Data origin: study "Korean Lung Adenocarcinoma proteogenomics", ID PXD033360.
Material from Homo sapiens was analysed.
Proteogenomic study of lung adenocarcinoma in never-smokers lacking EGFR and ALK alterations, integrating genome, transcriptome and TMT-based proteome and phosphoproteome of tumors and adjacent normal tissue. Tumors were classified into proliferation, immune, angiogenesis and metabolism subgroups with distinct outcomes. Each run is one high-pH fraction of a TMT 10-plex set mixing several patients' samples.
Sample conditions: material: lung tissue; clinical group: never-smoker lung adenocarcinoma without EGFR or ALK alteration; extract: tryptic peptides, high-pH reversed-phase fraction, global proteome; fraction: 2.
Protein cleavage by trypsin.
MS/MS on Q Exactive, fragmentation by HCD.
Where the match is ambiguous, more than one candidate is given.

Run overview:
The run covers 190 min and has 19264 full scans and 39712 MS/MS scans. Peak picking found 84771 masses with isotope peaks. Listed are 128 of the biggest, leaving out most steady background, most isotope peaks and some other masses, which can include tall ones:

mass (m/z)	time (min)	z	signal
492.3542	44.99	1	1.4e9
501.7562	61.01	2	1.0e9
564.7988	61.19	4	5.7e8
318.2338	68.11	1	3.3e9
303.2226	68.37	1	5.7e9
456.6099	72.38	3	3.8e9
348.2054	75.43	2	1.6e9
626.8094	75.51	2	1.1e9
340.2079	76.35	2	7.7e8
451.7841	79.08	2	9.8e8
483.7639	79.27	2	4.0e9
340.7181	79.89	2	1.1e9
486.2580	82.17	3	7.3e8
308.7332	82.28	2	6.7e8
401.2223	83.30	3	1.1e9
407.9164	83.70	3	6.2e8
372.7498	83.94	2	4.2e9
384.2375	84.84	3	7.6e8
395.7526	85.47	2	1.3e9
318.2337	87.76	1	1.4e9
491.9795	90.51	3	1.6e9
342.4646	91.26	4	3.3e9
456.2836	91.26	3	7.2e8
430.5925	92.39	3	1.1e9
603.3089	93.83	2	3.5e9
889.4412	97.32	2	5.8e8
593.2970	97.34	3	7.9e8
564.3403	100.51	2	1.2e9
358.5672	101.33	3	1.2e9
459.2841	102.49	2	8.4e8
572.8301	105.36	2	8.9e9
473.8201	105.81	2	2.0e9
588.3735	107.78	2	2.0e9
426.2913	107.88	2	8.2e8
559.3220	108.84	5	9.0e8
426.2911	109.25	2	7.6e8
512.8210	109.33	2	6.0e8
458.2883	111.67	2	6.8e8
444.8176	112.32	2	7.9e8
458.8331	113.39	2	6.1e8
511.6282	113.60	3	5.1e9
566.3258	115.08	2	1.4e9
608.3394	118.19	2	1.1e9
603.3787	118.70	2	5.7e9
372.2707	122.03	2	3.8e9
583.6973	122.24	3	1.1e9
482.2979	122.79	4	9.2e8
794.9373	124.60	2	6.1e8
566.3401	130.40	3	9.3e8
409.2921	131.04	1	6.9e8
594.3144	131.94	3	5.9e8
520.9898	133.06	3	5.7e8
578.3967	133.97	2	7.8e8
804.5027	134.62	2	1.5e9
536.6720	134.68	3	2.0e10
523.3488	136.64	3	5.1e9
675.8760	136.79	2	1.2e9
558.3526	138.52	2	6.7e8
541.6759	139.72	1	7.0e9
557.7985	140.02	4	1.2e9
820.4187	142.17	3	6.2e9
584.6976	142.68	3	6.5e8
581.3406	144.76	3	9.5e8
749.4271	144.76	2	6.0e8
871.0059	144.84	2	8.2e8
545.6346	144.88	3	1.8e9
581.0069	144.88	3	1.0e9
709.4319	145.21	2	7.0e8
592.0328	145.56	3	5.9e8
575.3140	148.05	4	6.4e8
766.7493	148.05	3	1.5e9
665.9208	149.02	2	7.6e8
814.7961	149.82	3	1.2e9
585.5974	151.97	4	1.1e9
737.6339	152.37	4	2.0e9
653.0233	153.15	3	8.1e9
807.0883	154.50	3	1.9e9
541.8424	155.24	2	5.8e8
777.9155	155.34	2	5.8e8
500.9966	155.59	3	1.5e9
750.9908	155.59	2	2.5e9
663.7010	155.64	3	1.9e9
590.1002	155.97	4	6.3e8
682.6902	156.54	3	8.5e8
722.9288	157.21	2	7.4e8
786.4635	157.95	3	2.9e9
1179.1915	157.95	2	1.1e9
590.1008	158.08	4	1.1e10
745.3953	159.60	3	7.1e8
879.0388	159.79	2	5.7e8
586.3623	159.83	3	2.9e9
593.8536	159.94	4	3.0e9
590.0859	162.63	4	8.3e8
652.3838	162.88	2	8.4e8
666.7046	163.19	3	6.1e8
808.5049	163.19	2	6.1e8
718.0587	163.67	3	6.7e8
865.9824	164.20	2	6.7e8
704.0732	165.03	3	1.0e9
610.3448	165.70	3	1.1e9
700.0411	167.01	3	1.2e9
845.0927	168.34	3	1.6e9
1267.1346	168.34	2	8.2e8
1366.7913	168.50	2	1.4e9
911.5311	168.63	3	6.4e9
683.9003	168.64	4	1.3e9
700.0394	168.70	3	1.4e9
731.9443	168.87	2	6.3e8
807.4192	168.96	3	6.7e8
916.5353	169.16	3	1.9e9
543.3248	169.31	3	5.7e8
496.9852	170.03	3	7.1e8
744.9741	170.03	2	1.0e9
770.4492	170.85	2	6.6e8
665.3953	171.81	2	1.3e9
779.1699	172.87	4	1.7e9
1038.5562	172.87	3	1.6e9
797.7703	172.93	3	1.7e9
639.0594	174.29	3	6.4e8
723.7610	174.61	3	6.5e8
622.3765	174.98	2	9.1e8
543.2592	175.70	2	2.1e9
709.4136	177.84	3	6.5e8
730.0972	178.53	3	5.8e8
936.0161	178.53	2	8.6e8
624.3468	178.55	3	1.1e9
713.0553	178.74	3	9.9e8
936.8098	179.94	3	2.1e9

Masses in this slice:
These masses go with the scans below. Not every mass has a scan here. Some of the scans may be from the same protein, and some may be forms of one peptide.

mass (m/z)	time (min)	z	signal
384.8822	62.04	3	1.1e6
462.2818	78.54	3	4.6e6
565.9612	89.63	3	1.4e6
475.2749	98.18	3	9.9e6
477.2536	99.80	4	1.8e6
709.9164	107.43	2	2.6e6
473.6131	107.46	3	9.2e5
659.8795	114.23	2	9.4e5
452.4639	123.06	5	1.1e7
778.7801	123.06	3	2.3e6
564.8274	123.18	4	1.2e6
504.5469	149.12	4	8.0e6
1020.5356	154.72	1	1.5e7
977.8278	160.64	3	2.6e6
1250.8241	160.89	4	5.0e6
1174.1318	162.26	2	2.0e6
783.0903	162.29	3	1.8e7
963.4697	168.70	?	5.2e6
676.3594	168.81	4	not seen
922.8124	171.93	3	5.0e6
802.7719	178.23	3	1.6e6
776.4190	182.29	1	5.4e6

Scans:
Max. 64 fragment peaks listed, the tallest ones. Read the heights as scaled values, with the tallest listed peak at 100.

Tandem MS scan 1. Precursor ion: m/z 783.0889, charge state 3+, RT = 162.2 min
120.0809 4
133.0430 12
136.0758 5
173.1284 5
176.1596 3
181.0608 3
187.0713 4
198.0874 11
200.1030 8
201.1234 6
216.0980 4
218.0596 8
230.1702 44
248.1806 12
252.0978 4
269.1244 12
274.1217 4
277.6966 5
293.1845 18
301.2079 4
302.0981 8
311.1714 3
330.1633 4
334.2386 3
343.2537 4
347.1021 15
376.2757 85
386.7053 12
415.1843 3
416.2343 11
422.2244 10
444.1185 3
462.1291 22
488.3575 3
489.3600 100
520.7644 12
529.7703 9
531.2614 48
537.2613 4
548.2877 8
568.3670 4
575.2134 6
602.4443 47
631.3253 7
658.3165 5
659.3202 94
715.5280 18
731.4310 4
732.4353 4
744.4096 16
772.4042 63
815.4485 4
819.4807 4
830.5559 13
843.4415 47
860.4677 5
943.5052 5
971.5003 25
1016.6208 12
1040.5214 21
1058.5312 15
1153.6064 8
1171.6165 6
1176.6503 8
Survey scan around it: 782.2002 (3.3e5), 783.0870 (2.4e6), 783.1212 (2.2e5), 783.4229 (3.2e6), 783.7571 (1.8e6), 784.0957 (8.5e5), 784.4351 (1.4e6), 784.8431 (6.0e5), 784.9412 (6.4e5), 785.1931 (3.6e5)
First choice: (tmt)-ADDQIAQSLC(cam)GEDLIIK(tmt)
Assignment confidence: 0.99
Source protein: TAR DNA-binding protein 43 (TARDBP, Q13148)
Peak identities: y1 376.2757 | y2 489.3600 | y3 602.4443 | y4 715.5280 | y5 830.5559 | y7 1016.6208 | y8 1176.6503 | b1 301.2079 | b2 416.2343 | b3 531.2614 | b4 659.3202 | b5 772.4042 | b6 843.4415 | b7 971.5003 | b8 1058.5312 | b9 1171.6165 | y11-NH3++ 744.4096 | b8-H2O 1040.5214 | b9-H2O 1153.6064 | a4 631.3253 | a6 815.4485 | a7 943.5052 | internal SL-CO 173.1284 | internal GE 187.0713 | internal QS-H2O 198.0874 | internal AQ 200.1030 | internal SL 201.1234 | internal QS 216.0980 | internal C(cam)G 218.0596 | internal LC(cam) 274.1217 | internal GED 302.0981 | internal C(cam)GE 347.1021 | internal GEDL 415.1843 | internal C(cam)GED 462.1291 | imm. C(cam) 133.0430 | cleaved tag 230.1702

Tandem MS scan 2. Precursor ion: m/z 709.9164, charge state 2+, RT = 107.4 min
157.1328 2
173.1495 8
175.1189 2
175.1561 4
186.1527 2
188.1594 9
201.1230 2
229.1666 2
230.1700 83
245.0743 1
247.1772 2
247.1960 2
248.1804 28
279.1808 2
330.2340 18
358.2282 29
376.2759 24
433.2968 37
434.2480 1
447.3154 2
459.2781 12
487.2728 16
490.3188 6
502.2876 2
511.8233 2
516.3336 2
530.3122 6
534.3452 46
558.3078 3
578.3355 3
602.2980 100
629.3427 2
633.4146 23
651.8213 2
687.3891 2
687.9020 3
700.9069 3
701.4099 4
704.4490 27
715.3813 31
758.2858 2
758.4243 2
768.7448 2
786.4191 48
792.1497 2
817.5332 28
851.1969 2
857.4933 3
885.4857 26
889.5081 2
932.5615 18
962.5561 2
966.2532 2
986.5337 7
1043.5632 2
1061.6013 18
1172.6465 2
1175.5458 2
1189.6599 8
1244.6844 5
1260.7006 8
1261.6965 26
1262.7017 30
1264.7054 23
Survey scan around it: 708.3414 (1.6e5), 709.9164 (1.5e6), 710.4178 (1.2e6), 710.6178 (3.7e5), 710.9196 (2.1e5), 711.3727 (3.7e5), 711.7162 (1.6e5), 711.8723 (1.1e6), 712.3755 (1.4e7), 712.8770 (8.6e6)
First choice: (tmt)-QEDIAVTGK(tmt)
Assignment confidence: 0.99
Source protein: Deubiquitinating protein VCPIP1 (VCPIP1, Q96JH7)
Peak identities: y1 376.2759 | y2 433.2968 | y3 534.3452 | y4 633.4146 | y5 704.4490 | y6 817.5332 | y7 932.5615 | y8 1061.6013 | b1 358.2282 | b2 487.2728 | b3 602.2980 | b4 715.3813 | b5 786.4191 | b6 885.4857 | b7 986.5337 | b8 1043.5632 | y3-H2O 516.3336 | a1 330.2340 | a2 459.2781 | a4 687.3891 | a5 758.4243 | a6 857.4933 | precursor-H2O++ 700.9069 | internal VT 201.1230 | internal ED 245.0743 | cleaved tag 230.1700 | precursor-H2O++ isotope 701.4099

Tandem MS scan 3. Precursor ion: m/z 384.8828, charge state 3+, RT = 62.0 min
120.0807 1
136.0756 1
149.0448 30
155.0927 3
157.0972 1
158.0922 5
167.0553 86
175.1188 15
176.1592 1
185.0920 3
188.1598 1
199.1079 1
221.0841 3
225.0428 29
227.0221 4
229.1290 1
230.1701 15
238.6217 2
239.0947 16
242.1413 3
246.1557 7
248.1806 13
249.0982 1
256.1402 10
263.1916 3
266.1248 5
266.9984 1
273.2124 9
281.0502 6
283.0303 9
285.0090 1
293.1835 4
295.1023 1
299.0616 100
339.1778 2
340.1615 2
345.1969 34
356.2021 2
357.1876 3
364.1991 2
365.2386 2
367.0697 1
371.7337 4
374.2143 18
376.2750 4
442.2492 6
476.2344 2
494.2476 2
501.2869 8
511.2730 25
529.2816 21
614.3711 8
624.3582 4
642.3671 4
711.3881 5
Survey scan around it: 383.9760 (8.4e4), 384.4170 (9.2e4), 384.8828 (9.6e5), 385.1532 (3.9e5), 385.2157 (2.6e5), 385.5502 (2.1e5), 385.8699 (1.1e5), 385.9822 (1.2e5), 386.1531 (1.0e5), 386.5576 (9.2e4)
First choice: (tmt)-DPSIHQAR
Assignment confidence: 0.99
Source protein: Tetratricopeptide repeat protein 1 (TTC1, Q99614)
Peak identities: y1 175.1188 | y2 246.1557 | y3 374.2143 | y4 511.2730 | y4++ 256.1402 | y5 624.3582 | y6 711.3881 | y6++ 356.2021 | b1 345.1969 | b2 442.2492 | b3 529.2816 | b4 642.3671 | y1-NH3 158.0922 | y2-NH3 229.1290 | y3-NH3 357.1876 | y4-NH3 494.2476 | a3 501.2869 | a4 614.3711 | cleaved tag 230.1701

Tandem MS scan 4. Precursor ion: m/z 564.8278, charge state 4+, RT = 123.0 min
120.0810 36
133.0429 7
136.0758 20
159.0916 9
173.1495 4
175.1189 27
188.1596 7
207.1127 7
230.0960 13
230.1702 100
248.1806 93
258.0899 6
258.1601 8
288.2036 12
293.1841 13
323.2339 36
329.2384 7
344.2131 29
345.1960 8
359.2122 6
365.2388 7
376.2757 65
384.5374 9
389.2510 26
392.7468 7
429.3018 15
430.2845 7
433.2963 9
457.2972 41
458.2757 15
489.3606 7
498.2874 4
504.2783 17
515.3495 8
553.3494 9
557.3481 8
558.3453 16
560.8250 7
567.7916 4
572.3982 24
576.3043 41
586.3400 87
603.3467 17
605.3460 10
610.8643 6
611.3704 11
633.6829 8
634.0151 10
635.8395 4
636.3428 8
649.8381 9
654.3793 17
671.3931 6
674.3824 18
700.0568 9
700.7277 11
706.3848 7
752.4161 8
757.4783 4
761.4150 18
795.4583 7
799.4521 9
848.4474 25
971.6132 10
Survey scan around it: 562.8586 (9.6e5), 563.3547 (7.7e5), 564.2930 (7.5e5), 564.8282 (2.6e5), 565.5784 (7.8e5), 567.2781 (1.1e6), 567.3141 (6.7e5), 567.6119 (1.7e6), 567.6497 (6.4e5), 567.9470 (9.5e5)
First choice: (tmt)-ERLPSHSDFLAELRK(tmt)
Assignment confidence: 0.99
Source protein: Integrin alpha-M (ITGAM, P11215)
Peak identities: y1 376.2757 | y3++ 323.2339 | y7++ 553.3494 | y8++ 610.8643 | y9++ 654.3793 | b1 359.2122 | b2++ 258.1601 | b8++ 576.3043 | b8+++ 384.5374 | b9++ 649.8381 | b10++ 706.3848 | y2-NH3 515.3495 | y4-NH3 757.4783 | b2-NH3 498.2874 | b3-NH3 611.3704 | b5-NH3 795.4583 | b8-NH3++ 567.7916 | imm. F 120.0810 | cleaved tag 230.1702

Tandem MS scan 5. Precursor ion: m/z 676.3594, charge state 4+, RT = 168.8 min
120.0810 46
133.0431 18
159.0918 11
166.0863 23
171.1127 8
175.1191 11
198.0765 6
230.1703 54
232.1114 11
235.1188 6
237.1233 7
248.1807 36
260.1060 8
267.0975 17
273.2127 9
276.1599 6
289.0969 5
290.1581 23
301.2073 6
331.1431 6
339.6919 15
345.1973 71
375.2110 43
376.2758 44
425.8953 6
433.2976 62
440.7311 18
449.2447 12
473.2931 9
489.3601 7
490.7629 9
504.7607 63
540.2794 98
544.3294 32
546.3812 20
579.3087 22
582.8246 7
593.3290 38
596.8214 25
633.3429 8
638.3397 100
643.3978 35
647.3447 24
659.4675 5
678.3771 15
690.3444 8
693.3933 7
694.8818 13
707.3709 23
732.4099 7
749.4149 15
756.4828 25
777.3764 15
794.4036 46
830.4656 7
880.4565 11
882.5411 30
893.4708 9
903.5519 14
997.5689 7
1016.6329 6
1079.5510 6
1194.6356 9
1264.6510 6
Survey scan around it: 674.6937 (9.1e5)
First choice: (tmt)-DPHVAMQALTLLGAC(cam)VSNC(cam)GK(tmt) as its M+2 isotope
Assignment confidence: 0.99
Source protein: Signal transducing adapter molecule 1 (STAM, Q92783)
Peak identities: y1 376.2758 | y2 433.2976 | y3 593.3290 | y4 707.3709 | y5 794.4036 | y6 893.4708 | b1 345.1973 | b3 579.3087 | b3++ 290.1581 | b4 678.3771 | b4++ 339.6919 | b5 749.4149 | b5++ 375.2110 | b6 880.4565 | b6++ 440.7311 | b7++ 504.7607 | b8 1079.5510 | b8++ 540.2794 | b9++ 596.8214 | b10++ 647.3447 | y4-NH3 690.3444 | y5-NH3 777.3764 | b10-H2O++ 638.3397 | b11-H2O++ 694.8818 | internal VA 171.1127 | internal MQ-CO 232.1114 | internal PH 235.1188 | internal MQ 260.1060 | internal GAC(cam) 289.0969 | internal AMQ 331.1431 | imm. C(cam) 133.0431 | cleaved tag 230.1703

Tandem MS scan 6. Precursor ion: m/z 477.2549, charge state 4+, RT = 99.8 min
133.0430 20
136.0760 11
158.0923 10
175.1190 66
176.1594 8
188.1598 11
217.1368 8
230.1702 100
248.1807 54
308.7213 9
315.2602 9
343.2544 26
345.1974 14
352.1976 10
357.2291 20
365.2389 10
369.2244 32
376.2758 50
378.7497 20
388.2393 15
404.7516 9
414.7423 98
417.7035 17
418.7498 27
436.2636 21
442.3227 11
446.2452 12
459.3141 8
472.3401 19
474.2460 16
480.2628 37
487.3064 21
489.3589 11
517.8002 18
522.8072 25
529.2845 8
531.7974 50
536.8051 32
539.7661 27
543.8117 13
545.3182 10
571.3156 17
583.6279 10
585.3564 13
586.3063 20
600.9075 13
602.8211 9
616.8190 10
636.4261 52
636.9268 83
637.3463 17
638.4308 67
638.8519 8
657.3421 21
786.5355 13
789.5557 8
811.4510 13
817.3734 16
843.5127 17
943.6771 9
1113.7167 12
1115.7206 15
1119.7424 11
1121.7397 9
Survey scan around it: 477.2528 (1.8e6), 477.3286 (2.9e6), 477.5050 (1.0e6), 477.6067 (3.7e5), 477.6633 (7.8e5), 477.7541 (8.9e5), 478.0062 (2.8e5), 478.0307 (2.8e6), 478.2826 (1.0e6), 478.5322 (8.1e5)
First choice: (tmt)-IVRDDMLC(cam)AGNTRR
Assignment confidence: 0.99
Source protein: Tryptase beta-2 (TPSB2, P20231) (or a close relative)
Peak identities: y1 175.1190 | y7++ 417.7035 | y8++ 474.2460 | y9++ 539.7661 | b1 343.2544 | b2 442.3227 | b4++ 357.2291 | b5++ 414.7423 | b6++ 480.2628 | b7++ 536.8051 | b8++ 616.8190 | y1-NH3 158.0923 | y4-NH3 529.2845 | y5-NH3 586.3063 | y6-NH3 657.3421 | y7-NH3 817.3734 | b5-NH3 811.4510 | a1 315.2602 | imm. C(cam) 133.0430 | cleaved tag 230.1702

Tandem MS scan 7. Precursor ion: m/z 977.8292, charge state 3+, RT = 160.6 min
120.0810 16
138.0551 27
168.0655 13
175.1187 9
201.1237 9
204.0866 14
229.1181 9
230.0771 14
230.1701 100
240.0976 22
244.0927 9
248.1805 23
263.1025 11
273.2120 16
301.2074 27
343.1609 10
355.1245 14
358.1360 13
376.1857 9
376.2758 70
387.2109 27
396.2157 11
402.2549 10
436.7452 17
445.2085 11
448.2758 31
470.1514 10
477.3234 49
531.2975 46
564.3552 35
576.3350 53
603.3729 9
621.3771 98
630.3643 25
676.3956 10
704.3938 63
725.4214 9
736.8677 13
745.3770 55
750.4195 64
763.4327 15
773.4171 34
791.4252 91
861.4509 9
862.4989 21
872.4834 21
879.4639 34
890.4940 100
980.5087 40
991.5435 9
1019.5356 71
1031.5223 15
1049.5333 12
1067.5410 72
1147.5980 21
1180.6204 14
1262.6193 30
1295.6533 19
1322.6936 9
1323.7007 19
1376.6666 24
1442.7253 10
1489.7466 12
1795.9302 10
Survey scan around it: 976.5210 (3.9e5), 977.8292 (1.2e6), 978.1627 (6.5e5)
First choice: (tmt)-AFQQSVEQDNLFDISTEEGSTK(tmt)
Assignment confidence: 0.99
Source protein: Protein RRP5 homolog (PDCD11, Q14690)
Peak identities: y1 376.2758 | y2 477.3234 | y3 564.3552 | y4 621.3771 | y5 750.4195 | y6 879.4639 | y7 980.5087 | y8 1067.5410 | y9 1180.6204 | y10 1295.6533 | y11 1442.7253 | b1 301.2074 | b2 448.2758 | b3 576.3350 | b4 704.3938 | b5 791.4252 | b6 890.4940 | b7 1019.5356 | b8 1147.5980 | b9 1262.6193 | b10 1376.6666 | b11 1489.7466 | y6-H2O 861.4509 | y8-H2O 1049.5333 | b5-H2O 773.4171 | b6-H2O 872.4834 | a1 273.2120 | a4 676.3956 | a5 763.4327 | a6 862.4989 | a7 991.5435 | internal IS 201.1237 | internal VE 229.1181 | internal DN 230.0771 | internal QD 244.0927 | internal FD 263.1025 | internal DNL 343.1609 | internal QDN 358.1360 | internal LFD 376.1857 | imm. F 120.0810 | cleaved tag 230.1701

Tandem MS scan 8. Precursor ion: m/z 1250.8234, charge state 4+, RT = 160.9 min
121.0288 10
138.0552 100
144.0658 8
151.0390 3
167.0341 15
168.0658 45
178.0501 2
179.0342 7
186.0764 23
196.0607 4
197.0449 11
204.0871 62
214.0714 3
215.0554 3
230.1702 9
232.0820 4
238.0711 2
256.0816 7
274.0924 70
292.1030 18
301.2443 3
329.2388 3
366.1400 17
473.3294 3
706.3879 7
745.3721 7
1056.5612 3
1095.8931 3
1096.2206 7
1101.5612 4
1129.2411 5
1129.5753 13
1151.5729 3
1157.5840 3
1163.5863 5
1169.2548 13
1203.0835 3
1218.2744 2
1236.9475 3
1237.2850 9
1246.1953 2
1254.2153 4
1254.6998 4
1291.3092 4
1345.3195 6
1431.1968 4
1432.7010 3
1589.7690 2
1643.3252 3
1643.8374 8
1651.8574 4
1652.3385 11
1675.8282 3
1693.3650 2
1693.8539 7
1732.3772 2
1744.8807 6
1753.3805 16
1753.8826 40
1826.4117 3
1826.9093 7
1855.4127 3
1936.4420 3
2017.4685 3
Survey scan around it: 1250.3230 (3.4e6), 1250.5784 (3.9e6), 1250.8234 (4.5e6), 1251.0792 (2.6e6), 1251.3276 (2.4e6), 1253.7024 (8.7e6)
First choice: no confident match

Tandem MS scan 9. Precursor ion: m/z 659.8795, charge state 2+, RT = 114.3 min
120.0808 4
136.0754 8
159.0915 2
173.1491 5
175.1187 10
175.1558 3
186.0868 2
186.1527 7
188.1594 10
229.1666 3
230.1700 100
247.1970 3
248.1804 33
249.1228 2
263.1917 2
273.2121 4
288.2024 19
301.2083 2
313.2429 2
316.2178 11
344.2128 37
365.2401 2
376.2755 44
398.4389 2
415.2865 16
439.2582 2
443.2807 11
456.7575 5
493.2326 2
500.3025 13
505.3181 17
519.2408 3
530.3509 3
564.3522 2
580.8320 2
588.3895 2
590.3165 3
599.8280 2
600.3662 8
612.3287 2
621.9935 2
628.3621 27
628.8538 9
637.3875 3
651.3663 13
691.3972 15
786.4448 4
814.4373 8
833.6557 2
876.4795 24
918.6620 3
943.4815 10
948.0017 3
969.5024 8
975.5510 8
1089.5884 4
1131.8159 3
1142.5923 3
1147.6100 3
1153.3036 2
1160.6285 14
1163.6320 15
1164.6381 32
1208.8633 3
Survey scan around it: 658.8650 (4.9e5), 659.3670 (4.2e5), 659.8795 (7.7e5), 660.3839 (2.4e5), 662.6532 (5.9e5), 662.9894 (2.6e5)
First choice: (tmt)-NVGQWEK(tmt)
Assignment confidence: 0.99
Source protein: 11-beta-hydroxysteroid dehydrogenase type 2 (HSD11B2, P80365)
Peak identities: y1 376.2755 | y2 505.3181 | y3 691.3972 | y5 876.4795 | y6 975.5510 | b1 344.2128 | b2 443.2807 | b3 500.3025 | b4 628.3621 | b5 814.4373 | b6 943.4815 | a1 316.2178 | a2 415.2865 | a4 600.3662 | a5 786.4448 | precursor-NH3++ 651.3663 | internal GQ 186.0868 | imm. W 159.0915 | cleaved tag 230.1700

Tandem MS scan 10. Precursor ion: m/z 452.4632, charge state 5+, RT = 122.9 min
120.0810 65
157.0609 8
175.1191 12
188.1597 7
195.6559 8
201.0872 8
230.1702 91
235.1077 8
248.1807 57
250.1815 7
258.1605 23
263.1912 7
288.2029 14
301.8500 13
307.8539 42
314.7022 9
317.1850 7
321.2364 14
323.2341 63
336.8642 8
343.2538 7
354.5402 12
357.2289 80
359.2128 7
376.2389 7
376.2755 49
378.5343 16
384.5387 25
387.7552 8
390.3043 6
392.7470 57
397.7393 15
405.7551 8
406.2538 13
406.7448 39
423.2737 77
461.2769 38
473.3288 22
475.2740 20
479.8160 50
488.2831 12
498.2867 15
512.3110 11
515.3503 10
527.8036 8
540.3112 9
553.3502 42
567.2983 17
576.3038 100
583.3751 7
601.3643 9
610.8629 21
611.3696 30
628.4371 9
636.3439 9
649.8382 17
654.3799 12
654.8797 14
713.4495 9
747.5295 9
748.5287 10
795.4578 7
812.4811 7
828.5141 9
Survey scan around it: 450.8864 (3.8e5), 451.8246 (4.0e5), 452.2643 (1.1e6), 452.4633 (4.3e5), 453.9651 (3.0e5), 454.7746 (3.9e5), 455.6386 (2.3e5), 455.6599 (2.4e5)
First choice: (tmt)-ERLPSHSDFLAELRK(tmt) as its M+2 isotope
Assignment confidence: 0.99
Source protein: Integrin alpha-M (ITGAM, P11215)
Peak identities: y1 376.2755 | y3++ 323.2341 | y4++ 387.7552 | y5++ 423.2737 | y6++ 479.8160 | y7++ 553.3502 | y8++ 610.8629 | y9++ 654.3799 | b1 359.2128 | b2++ 258.1605 | b3++ 314.7022 | b5 812.4811 | b5++ 406.7448 | b6++ 475.2740 | b6+++ 317.1850 | b8++ 576.3038 | b8+++ 384.5387 | b9++ 649.8382 | y2-NH3 515.3503 | y3-NH3 628.4371 | y5-NH3 828.5141 | b2-NH3 498.2867 | b3-NH3 611.3696 | b5-NH3 795.4578 | b5-H2O++ 397.7393 | b8-H2O++ 567.2983 | internal AE 201.0872 | imm. F 120.0810 | cleaved tag 230.1702 | y9++ isotope 654.8797

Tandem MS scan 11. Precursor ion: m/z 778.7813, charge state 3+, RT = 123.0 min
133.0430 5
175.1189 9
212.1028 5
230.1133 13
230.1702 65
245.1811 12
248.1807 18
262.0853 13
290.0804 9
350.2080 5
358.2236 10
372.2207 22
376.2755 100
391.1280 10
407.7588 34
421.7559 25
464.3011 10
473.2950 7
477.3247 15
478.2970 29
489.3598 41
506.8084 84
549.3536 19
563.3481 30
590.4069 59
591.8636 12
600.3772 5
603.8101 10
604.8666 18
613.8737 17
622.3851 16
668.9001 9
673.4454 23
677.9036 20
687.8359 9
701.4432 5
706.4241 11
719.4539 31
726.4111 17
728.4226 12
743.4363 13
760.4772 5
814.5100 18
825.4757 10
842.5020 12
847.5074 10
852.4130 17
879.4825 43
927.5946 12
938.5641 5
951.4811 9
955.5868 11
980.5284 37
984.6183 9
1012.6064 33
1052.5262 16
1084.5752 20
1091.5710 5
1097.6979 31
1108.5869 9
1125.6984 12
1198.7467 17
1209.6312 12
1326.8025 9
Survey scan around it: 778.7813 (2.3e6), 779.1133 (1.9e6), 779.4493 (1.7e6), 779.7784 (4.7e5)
First choice: (tmt)-RQTQVLGLTQTC(cam)ETLK(tmt)
Assignment confidence: 0.99
Source protein: Integrin alpha-M (ITGAM, P11215)
Peak identities: y1 376.2755 | y2 489.3598 | y2++ 245.1811 | y3 590.4069 | y4 719.4539 | y5 879.4825 | y6 980.5284 | y7 1108.5869 | y8 1209.6312 | b4 743.4363 | b4++ 372.2207 | b5 842.5020 | b5++ 421.7559 | b6 955.5868 | b6++ 478.2970 | b7 1012.6064 | b7++ 506.8084 | b8 1125.6984 | b8++ 563.3481 | b9++ 613.8737 | b10++ 677.9036 | b11++ 728.4226 | y4-H2O 701.4432 | b4-NH3 726.4111 | b5-NH3 825.4757 | b6-NH3 938.5641 | b9-H2O++ 604.8666 | b10-H2O++ 668.9001 | a5 814.5100 | a6 927.5946 | a7 984.6183 | a8 1097.6979 | internal QT-H2O 212.1028 | internal QT 230.1133 | internal TC(cam) 262.0853 | internal C(cam)E 290.0804 | internal TC(cam)E 391.1280 | imm. C(cam) 133.0430 | cleaved tag 230.1702

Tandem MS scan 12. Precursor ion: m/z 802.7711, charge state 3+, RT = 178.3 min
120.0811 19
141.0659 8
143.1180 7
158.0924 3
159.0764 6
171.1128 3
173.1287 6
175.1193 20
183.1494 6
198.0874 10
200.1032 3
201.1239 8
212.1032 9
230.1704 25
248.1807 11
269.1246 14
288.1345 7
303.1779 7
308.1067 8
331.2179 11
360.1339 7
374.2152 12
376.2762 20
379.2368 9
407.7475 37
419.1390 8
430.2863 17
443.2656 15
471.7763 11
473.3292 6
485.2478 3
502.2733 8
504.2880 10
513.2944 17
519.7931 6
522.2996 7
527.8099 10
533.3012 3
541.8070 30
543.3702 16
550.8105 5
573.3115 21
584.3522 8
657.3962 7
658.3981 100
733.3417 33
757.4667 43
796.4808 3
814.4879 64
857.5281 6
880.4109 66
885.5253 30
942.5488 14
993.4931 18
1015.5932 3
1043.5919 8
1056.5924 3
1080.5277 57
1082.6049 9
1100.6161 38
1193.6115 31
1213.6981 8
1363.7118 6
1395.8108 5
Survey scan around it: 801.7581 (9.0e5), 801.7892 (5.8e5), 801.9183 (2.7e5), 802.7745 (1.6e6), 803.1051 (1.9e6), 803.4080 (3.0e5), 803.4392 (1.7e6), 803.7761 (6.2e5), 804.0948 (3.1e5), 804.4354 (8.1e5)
First choice: (tmt)-TVLDVGAGTGILSIFC(cam)AQAGAR
Assignment confidence: 0.99
Source protein: Protein arginine N-methyltransferase 6 (PRMT6, Q96LA8)
Peak identities: y1 175.1193 | y3 303.1779 | y4 374.2152 | y5 502.2733 | y6 573.3115 | y7 733.3417 | y8 880.4109 | y9 993.4931 | y10 1080.5277 | y11 1193.6115 | y13 1363.7118 | b1 331.2179 | b2 430.2863 | b3 543.3702 | b4 658.3981 | b5 757.4667 | b6 814.4879 | b7 885.5253 | b8 942.5488 | b9 1043.5919 | b10 1100.6161 | b11 1213.6981 | y1-NH3 158.0924 | y5-NH3 485.2478 | b6-H2O 796.4808 | b10-H2O 1082.6049 | b13-H2O 1395.8108 | a7 857.5281 | a9 1015.5932 | internal GT-H2O 141.0659 | internal GI-CO 143.1180 | internal GT 159.0764 | internal GI 171.1128 | internal LS-CO 173.1287 | internal AQ 200.1032 | internal LS 201.1239 | internal FC(cam) 308.1067 | internal C(cam)AQ 360.1339 | imm. F 120.0811 | cleaved tag 230.1704

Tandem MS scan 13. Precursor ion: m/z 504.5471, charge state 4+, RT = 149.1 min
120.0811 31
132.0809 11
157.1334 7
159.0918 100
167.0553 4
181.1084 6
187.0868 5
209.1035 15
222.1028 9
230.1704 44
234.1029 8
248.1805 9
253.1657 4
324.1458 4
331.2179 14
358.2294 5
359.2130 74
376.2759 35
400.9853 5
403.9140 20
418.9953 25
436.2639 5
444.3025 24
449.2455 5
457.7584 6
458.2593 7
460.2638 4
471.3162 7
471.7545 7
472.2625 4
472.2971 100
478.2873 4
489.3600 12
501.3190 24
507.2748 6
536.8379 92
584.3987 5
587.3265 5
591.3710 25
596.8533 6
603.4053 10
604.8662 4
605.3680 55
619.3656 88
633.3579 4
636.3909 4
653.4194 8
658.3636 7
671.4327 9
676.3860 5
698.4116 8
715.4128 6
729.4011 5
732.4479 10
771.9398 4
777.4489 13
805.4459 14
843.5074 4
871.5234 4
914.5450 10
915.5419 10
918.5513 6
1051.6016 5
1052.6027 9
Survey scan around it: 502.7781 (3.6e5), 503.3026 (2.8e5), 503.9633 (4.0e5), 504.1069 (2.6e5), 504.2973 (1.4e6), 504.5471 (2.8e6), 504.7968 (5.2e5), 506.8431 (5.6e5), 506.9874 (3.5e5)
First choice: (tmt)-ELFWHALRENLK(tmt) as its M+1 isotope
Assignment confidence: 0.99
Source protein: Deubiquitinating protein VCPIP1 (VCPIP1, Q96JH7)
Peak identities: y1 376.2759 | y2 489.3600 | y3 603.4053 | y4 732.4479 | y6++ 501.3190 | y7++ 536.8379 | y7+++ 358.2294 | y8++ 605.3680 | y8+++ 403.9140 | y9++ 698.4116 | y10++ 771.9398 | b1 359.2130 | b2 472.2971 | b3 619.3656 | b4 805.4459 | b5++ 471.7545 | b6++ 507.2748 | y4-NH3 715.4128 | y5-NH3 871.5234 | y5-NH3++ 436.2639 | y8-NH3++ 596.8533 | b8-NH3++ 633.3579 | a1 331.2179 | a2 444.3025 | a3 591.3710 | a4 777.4489 | internal HA-CO 181.1084 | internal HA 209.1035 | internal WH 324.1458 | internal HALR 478.2873 | imm. F 120.0811 | imm. W 159.0918 | cleaved tag 230.1704

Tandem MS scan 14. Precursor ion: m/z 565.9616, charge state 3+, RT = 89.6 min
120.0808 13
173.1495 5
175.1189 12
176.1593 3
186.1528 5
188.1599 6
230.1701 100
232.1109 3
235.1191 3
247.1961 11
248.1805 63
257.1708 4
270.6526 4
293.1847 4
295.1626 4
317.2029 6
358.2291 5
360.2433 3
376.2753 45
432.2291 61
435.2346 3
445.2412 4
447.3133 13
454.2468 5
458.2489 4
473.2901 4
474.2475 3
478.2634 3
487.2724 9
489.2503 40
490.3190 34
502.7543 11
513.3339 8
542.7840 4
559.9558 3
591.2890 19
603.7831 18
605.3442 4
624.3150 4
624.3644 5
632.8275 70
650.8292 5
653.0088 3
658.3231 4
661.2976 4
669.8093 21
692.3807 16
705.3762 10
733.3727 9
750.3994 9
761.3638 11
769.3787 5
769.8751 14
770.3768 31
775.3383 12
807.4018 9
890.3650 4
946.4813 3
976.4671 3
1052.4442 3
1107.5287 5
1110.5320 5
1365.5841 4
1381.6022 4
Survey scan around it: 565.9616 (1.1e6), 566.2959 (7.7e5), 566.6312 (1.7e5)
First choice: (tmt)-SDGPFRDSDNK(tmt)
Assignment confidence: 0.99
Source protein: E3 ubiquitin-protein ligase RBBP6 (RBBP6, Q7Z6E9)
Peak identities: y1 376.2753 | y2 490.3190 | y3 605.3442 | y4 692.3807 | y5 807.4018 | y9++ 632.8275 | b1 317.2029 | b2 432.2291 | b3 489.2503 | b5 733.3727 | b6++ 445.2412 | b7++ 502.7543 | b9++ 603.7831 | y2-NH3 473.2901 | y6-NH3 946.4813 | y9-NH3++ 624.3150 | a5 705.3762 | precursor-H2O+++ 559.9558 | internal GPFR 458.2489 | imm. F 120.0808 | cleaved tag 230.1701

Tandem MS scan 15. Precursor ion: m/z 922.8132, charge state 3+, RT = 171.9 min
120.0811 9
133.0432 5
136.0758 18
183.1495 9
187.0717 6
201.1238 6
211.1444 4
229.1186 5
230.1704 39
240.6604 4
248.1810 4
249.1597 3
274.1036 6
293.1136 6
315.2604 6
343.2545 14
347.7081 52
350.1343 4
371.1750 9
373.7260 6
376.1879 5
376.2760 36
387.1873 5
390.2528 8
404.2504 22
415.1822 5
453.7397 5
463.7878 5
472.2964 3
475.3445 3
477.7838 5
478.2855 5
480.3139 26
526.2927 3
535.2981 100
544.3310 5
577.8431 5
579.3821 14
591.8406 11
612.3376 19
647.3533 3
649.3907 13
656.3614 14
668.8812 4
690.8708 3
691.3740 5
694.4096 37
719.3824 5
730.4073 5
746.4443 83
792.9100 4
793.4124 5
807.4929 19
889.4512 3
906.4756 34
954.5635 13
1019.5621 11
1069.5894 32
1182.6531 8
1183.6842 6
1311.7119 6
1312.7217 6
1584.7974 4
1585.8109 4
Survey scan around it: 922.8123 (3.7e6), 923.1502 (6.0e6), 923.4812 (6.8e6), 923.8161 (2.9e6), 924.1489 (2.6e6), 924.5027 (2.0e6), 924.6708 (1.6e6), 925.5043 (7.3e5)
First choice: (tmt)-IHVDLFDLESGEYLC(cam)PLC(cam)K(tmt)
Assignment confidence: 0.99
Source protein: E3 ubiquitin-protein ligase UBR1 (UBR1, Q8IWV7)
Peak identities: y1 376.2760 | y3 649.3907 | y4 746.4443 | y4++ 373.7260 | y5 906.4756 | y5++ 453.7397 | y6 1019.5621 | b1 343.2545 | b2 480.3139 | b2++ 240.6604 | b3 579.3821 | b4 694.4096 | b4++ 347.7081 | b5 807.4929 | b5++ 404.2504 | b6 954.5635 | b6++ 477.7838 | b7 1069.5894 | b7++ 535.2981 | b8++ 591.8406 | b9 1311.7119 | b9++ 656.3614 | b12++ 792.9100 | y5-NH3 889.4512 | b7-H2O++ 526.2927 | b9-H2O++ 647.3533 | b10-H2O++ 690.8708 | b11-H2O++ 719.3824 | a1 315.2604 | internal PL-CO 183.1495 | internal GE 187.0717 | internal DL-CO 201.1238 | internal PL 211.1444 | internal DL 229.1186 | internal ESG 274.1036 | internal EY 293.1136 | internal GEY 350.1343 | internal LC(cam)P 371.1750 | internal DLF 376.1879 | internal LESG 387.1873 | imm. F 120.0811 | imm. C(cam) 133.0432 | imm. Y 136.0758 | cleaved tag 230.1704 | b6++ isotope 478.2855 | b10-H2O++ isotope 691.3740 | b12++ isotope 793.4124 | b9 isotope 1312.7217

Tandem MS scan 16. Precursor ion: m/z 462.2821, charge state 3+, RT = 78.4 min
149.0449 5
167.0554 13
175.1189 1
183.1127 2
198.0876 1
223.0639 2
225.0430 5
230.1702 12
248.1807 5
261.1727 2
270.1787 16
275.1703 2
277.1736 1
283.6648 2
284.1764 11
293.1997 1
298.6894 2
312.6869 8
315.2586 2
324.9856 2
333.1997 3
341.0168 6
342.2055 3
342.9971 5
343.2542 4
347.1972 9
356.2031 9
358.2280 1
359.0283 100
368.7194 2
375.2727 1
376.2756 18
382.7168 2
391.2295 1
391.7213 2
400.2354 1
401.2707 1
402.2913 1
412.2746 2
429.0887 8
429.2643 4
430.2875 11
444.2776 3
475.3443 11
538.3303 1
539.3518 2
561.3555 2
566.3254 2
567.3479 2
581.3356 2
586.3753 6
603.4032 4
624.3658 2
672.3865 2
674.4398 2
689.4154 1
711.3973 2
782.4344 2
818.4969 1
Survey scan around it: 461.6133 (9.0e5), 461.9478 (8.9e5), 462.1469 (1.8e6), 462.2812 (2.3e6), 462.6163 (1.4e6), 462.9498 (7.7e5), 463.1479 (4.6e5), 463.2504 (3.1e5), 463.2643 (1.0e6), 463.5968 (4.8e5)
First choice: (tmt)-LSHGSAQVK(tmt)
Assignment confidence: 0.99
Source protein: Hemoglobin subunit alpha (HBA1, P69905) (or a close relative)
Peak identities: y1 376.2756 | y2 475.3443 | y3 603.4032 | y4 674.4398 | y6 818.4969 | b1 343.2542 | b2 430.2875 | b3 567.3479 | b3++ 284.1764 | b4 624.3658 | b4++ 312.6869 | b5 711.3973 | b5++ 356.2031 | b6 782.4344 | b6++ 391.7213 | y3-NH3 586.3753 | b2-H2O 412.2746 | b3-H2O++ 275.1703 | b5-H2O++ 347.1972 | b6-H2O++ 382.7168 | a1 315.2586 | a2 402.2913 | a3 539.3518 | cleaved tag 230.1702

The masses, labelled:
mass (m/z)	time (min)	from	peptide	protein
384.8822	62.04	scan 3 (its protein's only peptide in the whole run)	(tmt)-DPSIHQAR	TTC1 (rests on one peptide)
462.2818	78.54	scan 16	(tmt)-LSHGSAQVK(tmt)	HBA1 (or a close relative)
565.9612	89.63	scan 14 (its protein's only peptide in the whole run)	(tmt)-SDGPFRDSDNK(tmt)	RBBP6 (rests on one peptide)
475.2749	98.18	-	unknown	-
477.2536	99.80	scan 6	(tmt)-IVRDDMLC(cam)AGNTRR	TPSB2 (or a close relative)
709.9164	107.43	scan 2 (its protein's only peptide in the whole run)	(tmt)-QEDIAVTGK(tmt)	VCPIP1 (rests on one peptide)
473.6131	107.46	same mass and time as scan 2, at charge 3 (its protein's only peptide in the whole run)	(tmt)-QEDIAVTGK(tmt)	VCPIP1 (rests on one peptide)
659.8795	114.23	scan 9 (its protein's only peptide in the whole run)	(tmt)-NVGQWEK(tmt)	HSD11B2 (rests on one peptide)
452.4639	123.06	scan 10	(tmt)-ERLPSHSDFLAELRK(tmt) as its M+2 isotope	ITGAM
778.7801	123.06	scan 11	(tmt)-RQTQVLGLTQTC(cam)ETLK(tmt)	ITGAM
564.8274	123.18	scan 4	(tmt)-ERLPSHSDFLAELRK(tmt)	ITGAM
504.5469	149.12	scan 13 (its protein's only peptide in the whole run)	(tmt)-ELFWHALRENLK(tmt) as its M+1 isotope	VCPIP1 (rests on one peptide)
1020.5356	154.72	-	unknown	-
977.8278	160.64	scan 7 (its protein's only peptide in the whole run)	(tmt)-AFQQSVEQDNLFDISTEEGSTK(tmt)	PDCD11 (rests on one peptide)
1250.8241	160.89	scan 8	unknown	-
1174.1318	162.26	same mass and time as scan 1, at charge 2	(tmt)-ADDQIAQSLC(cam)GEDLIIK(tmt)	TARDBP
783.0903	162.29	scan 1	(tmt)-ADDQIAQSLC(cam)GEDLIIK(tmt)	TARDBP
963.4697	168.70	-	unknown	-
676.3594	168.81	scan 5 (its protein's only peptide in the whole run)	(tmt)-DPHVAMQALTLLGAC(cam)VSNC(cam)GK(tmt) as its M+2 isotope	STAM (rests on one peptide)
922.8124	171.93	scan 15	(tmt)-IHVDLFDLESGEYLC(cam)PLC(cam)K(tmt)	UBR1
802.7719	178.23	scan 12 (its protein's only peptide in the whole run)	(tmt)-TVLDVGAGTGILSIFC(cam)AQAGAR	PRMT6 (rests on one peptide)
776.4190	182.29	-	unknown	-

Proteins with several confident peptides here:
- Scans 2 and 13: 2 peptides of Deubiquitinating protein VCPIP1 (VCPIP1, Q96JH7). These scans cover residues 232-243 and 871-879 of its 1222 residues.
- Scans 4, 10 and 11: 2 peptides of Integrin alpha-M (ITGAM, P11215). These scans cover residues 700-715 and 1002-1016 of its 1152 residues.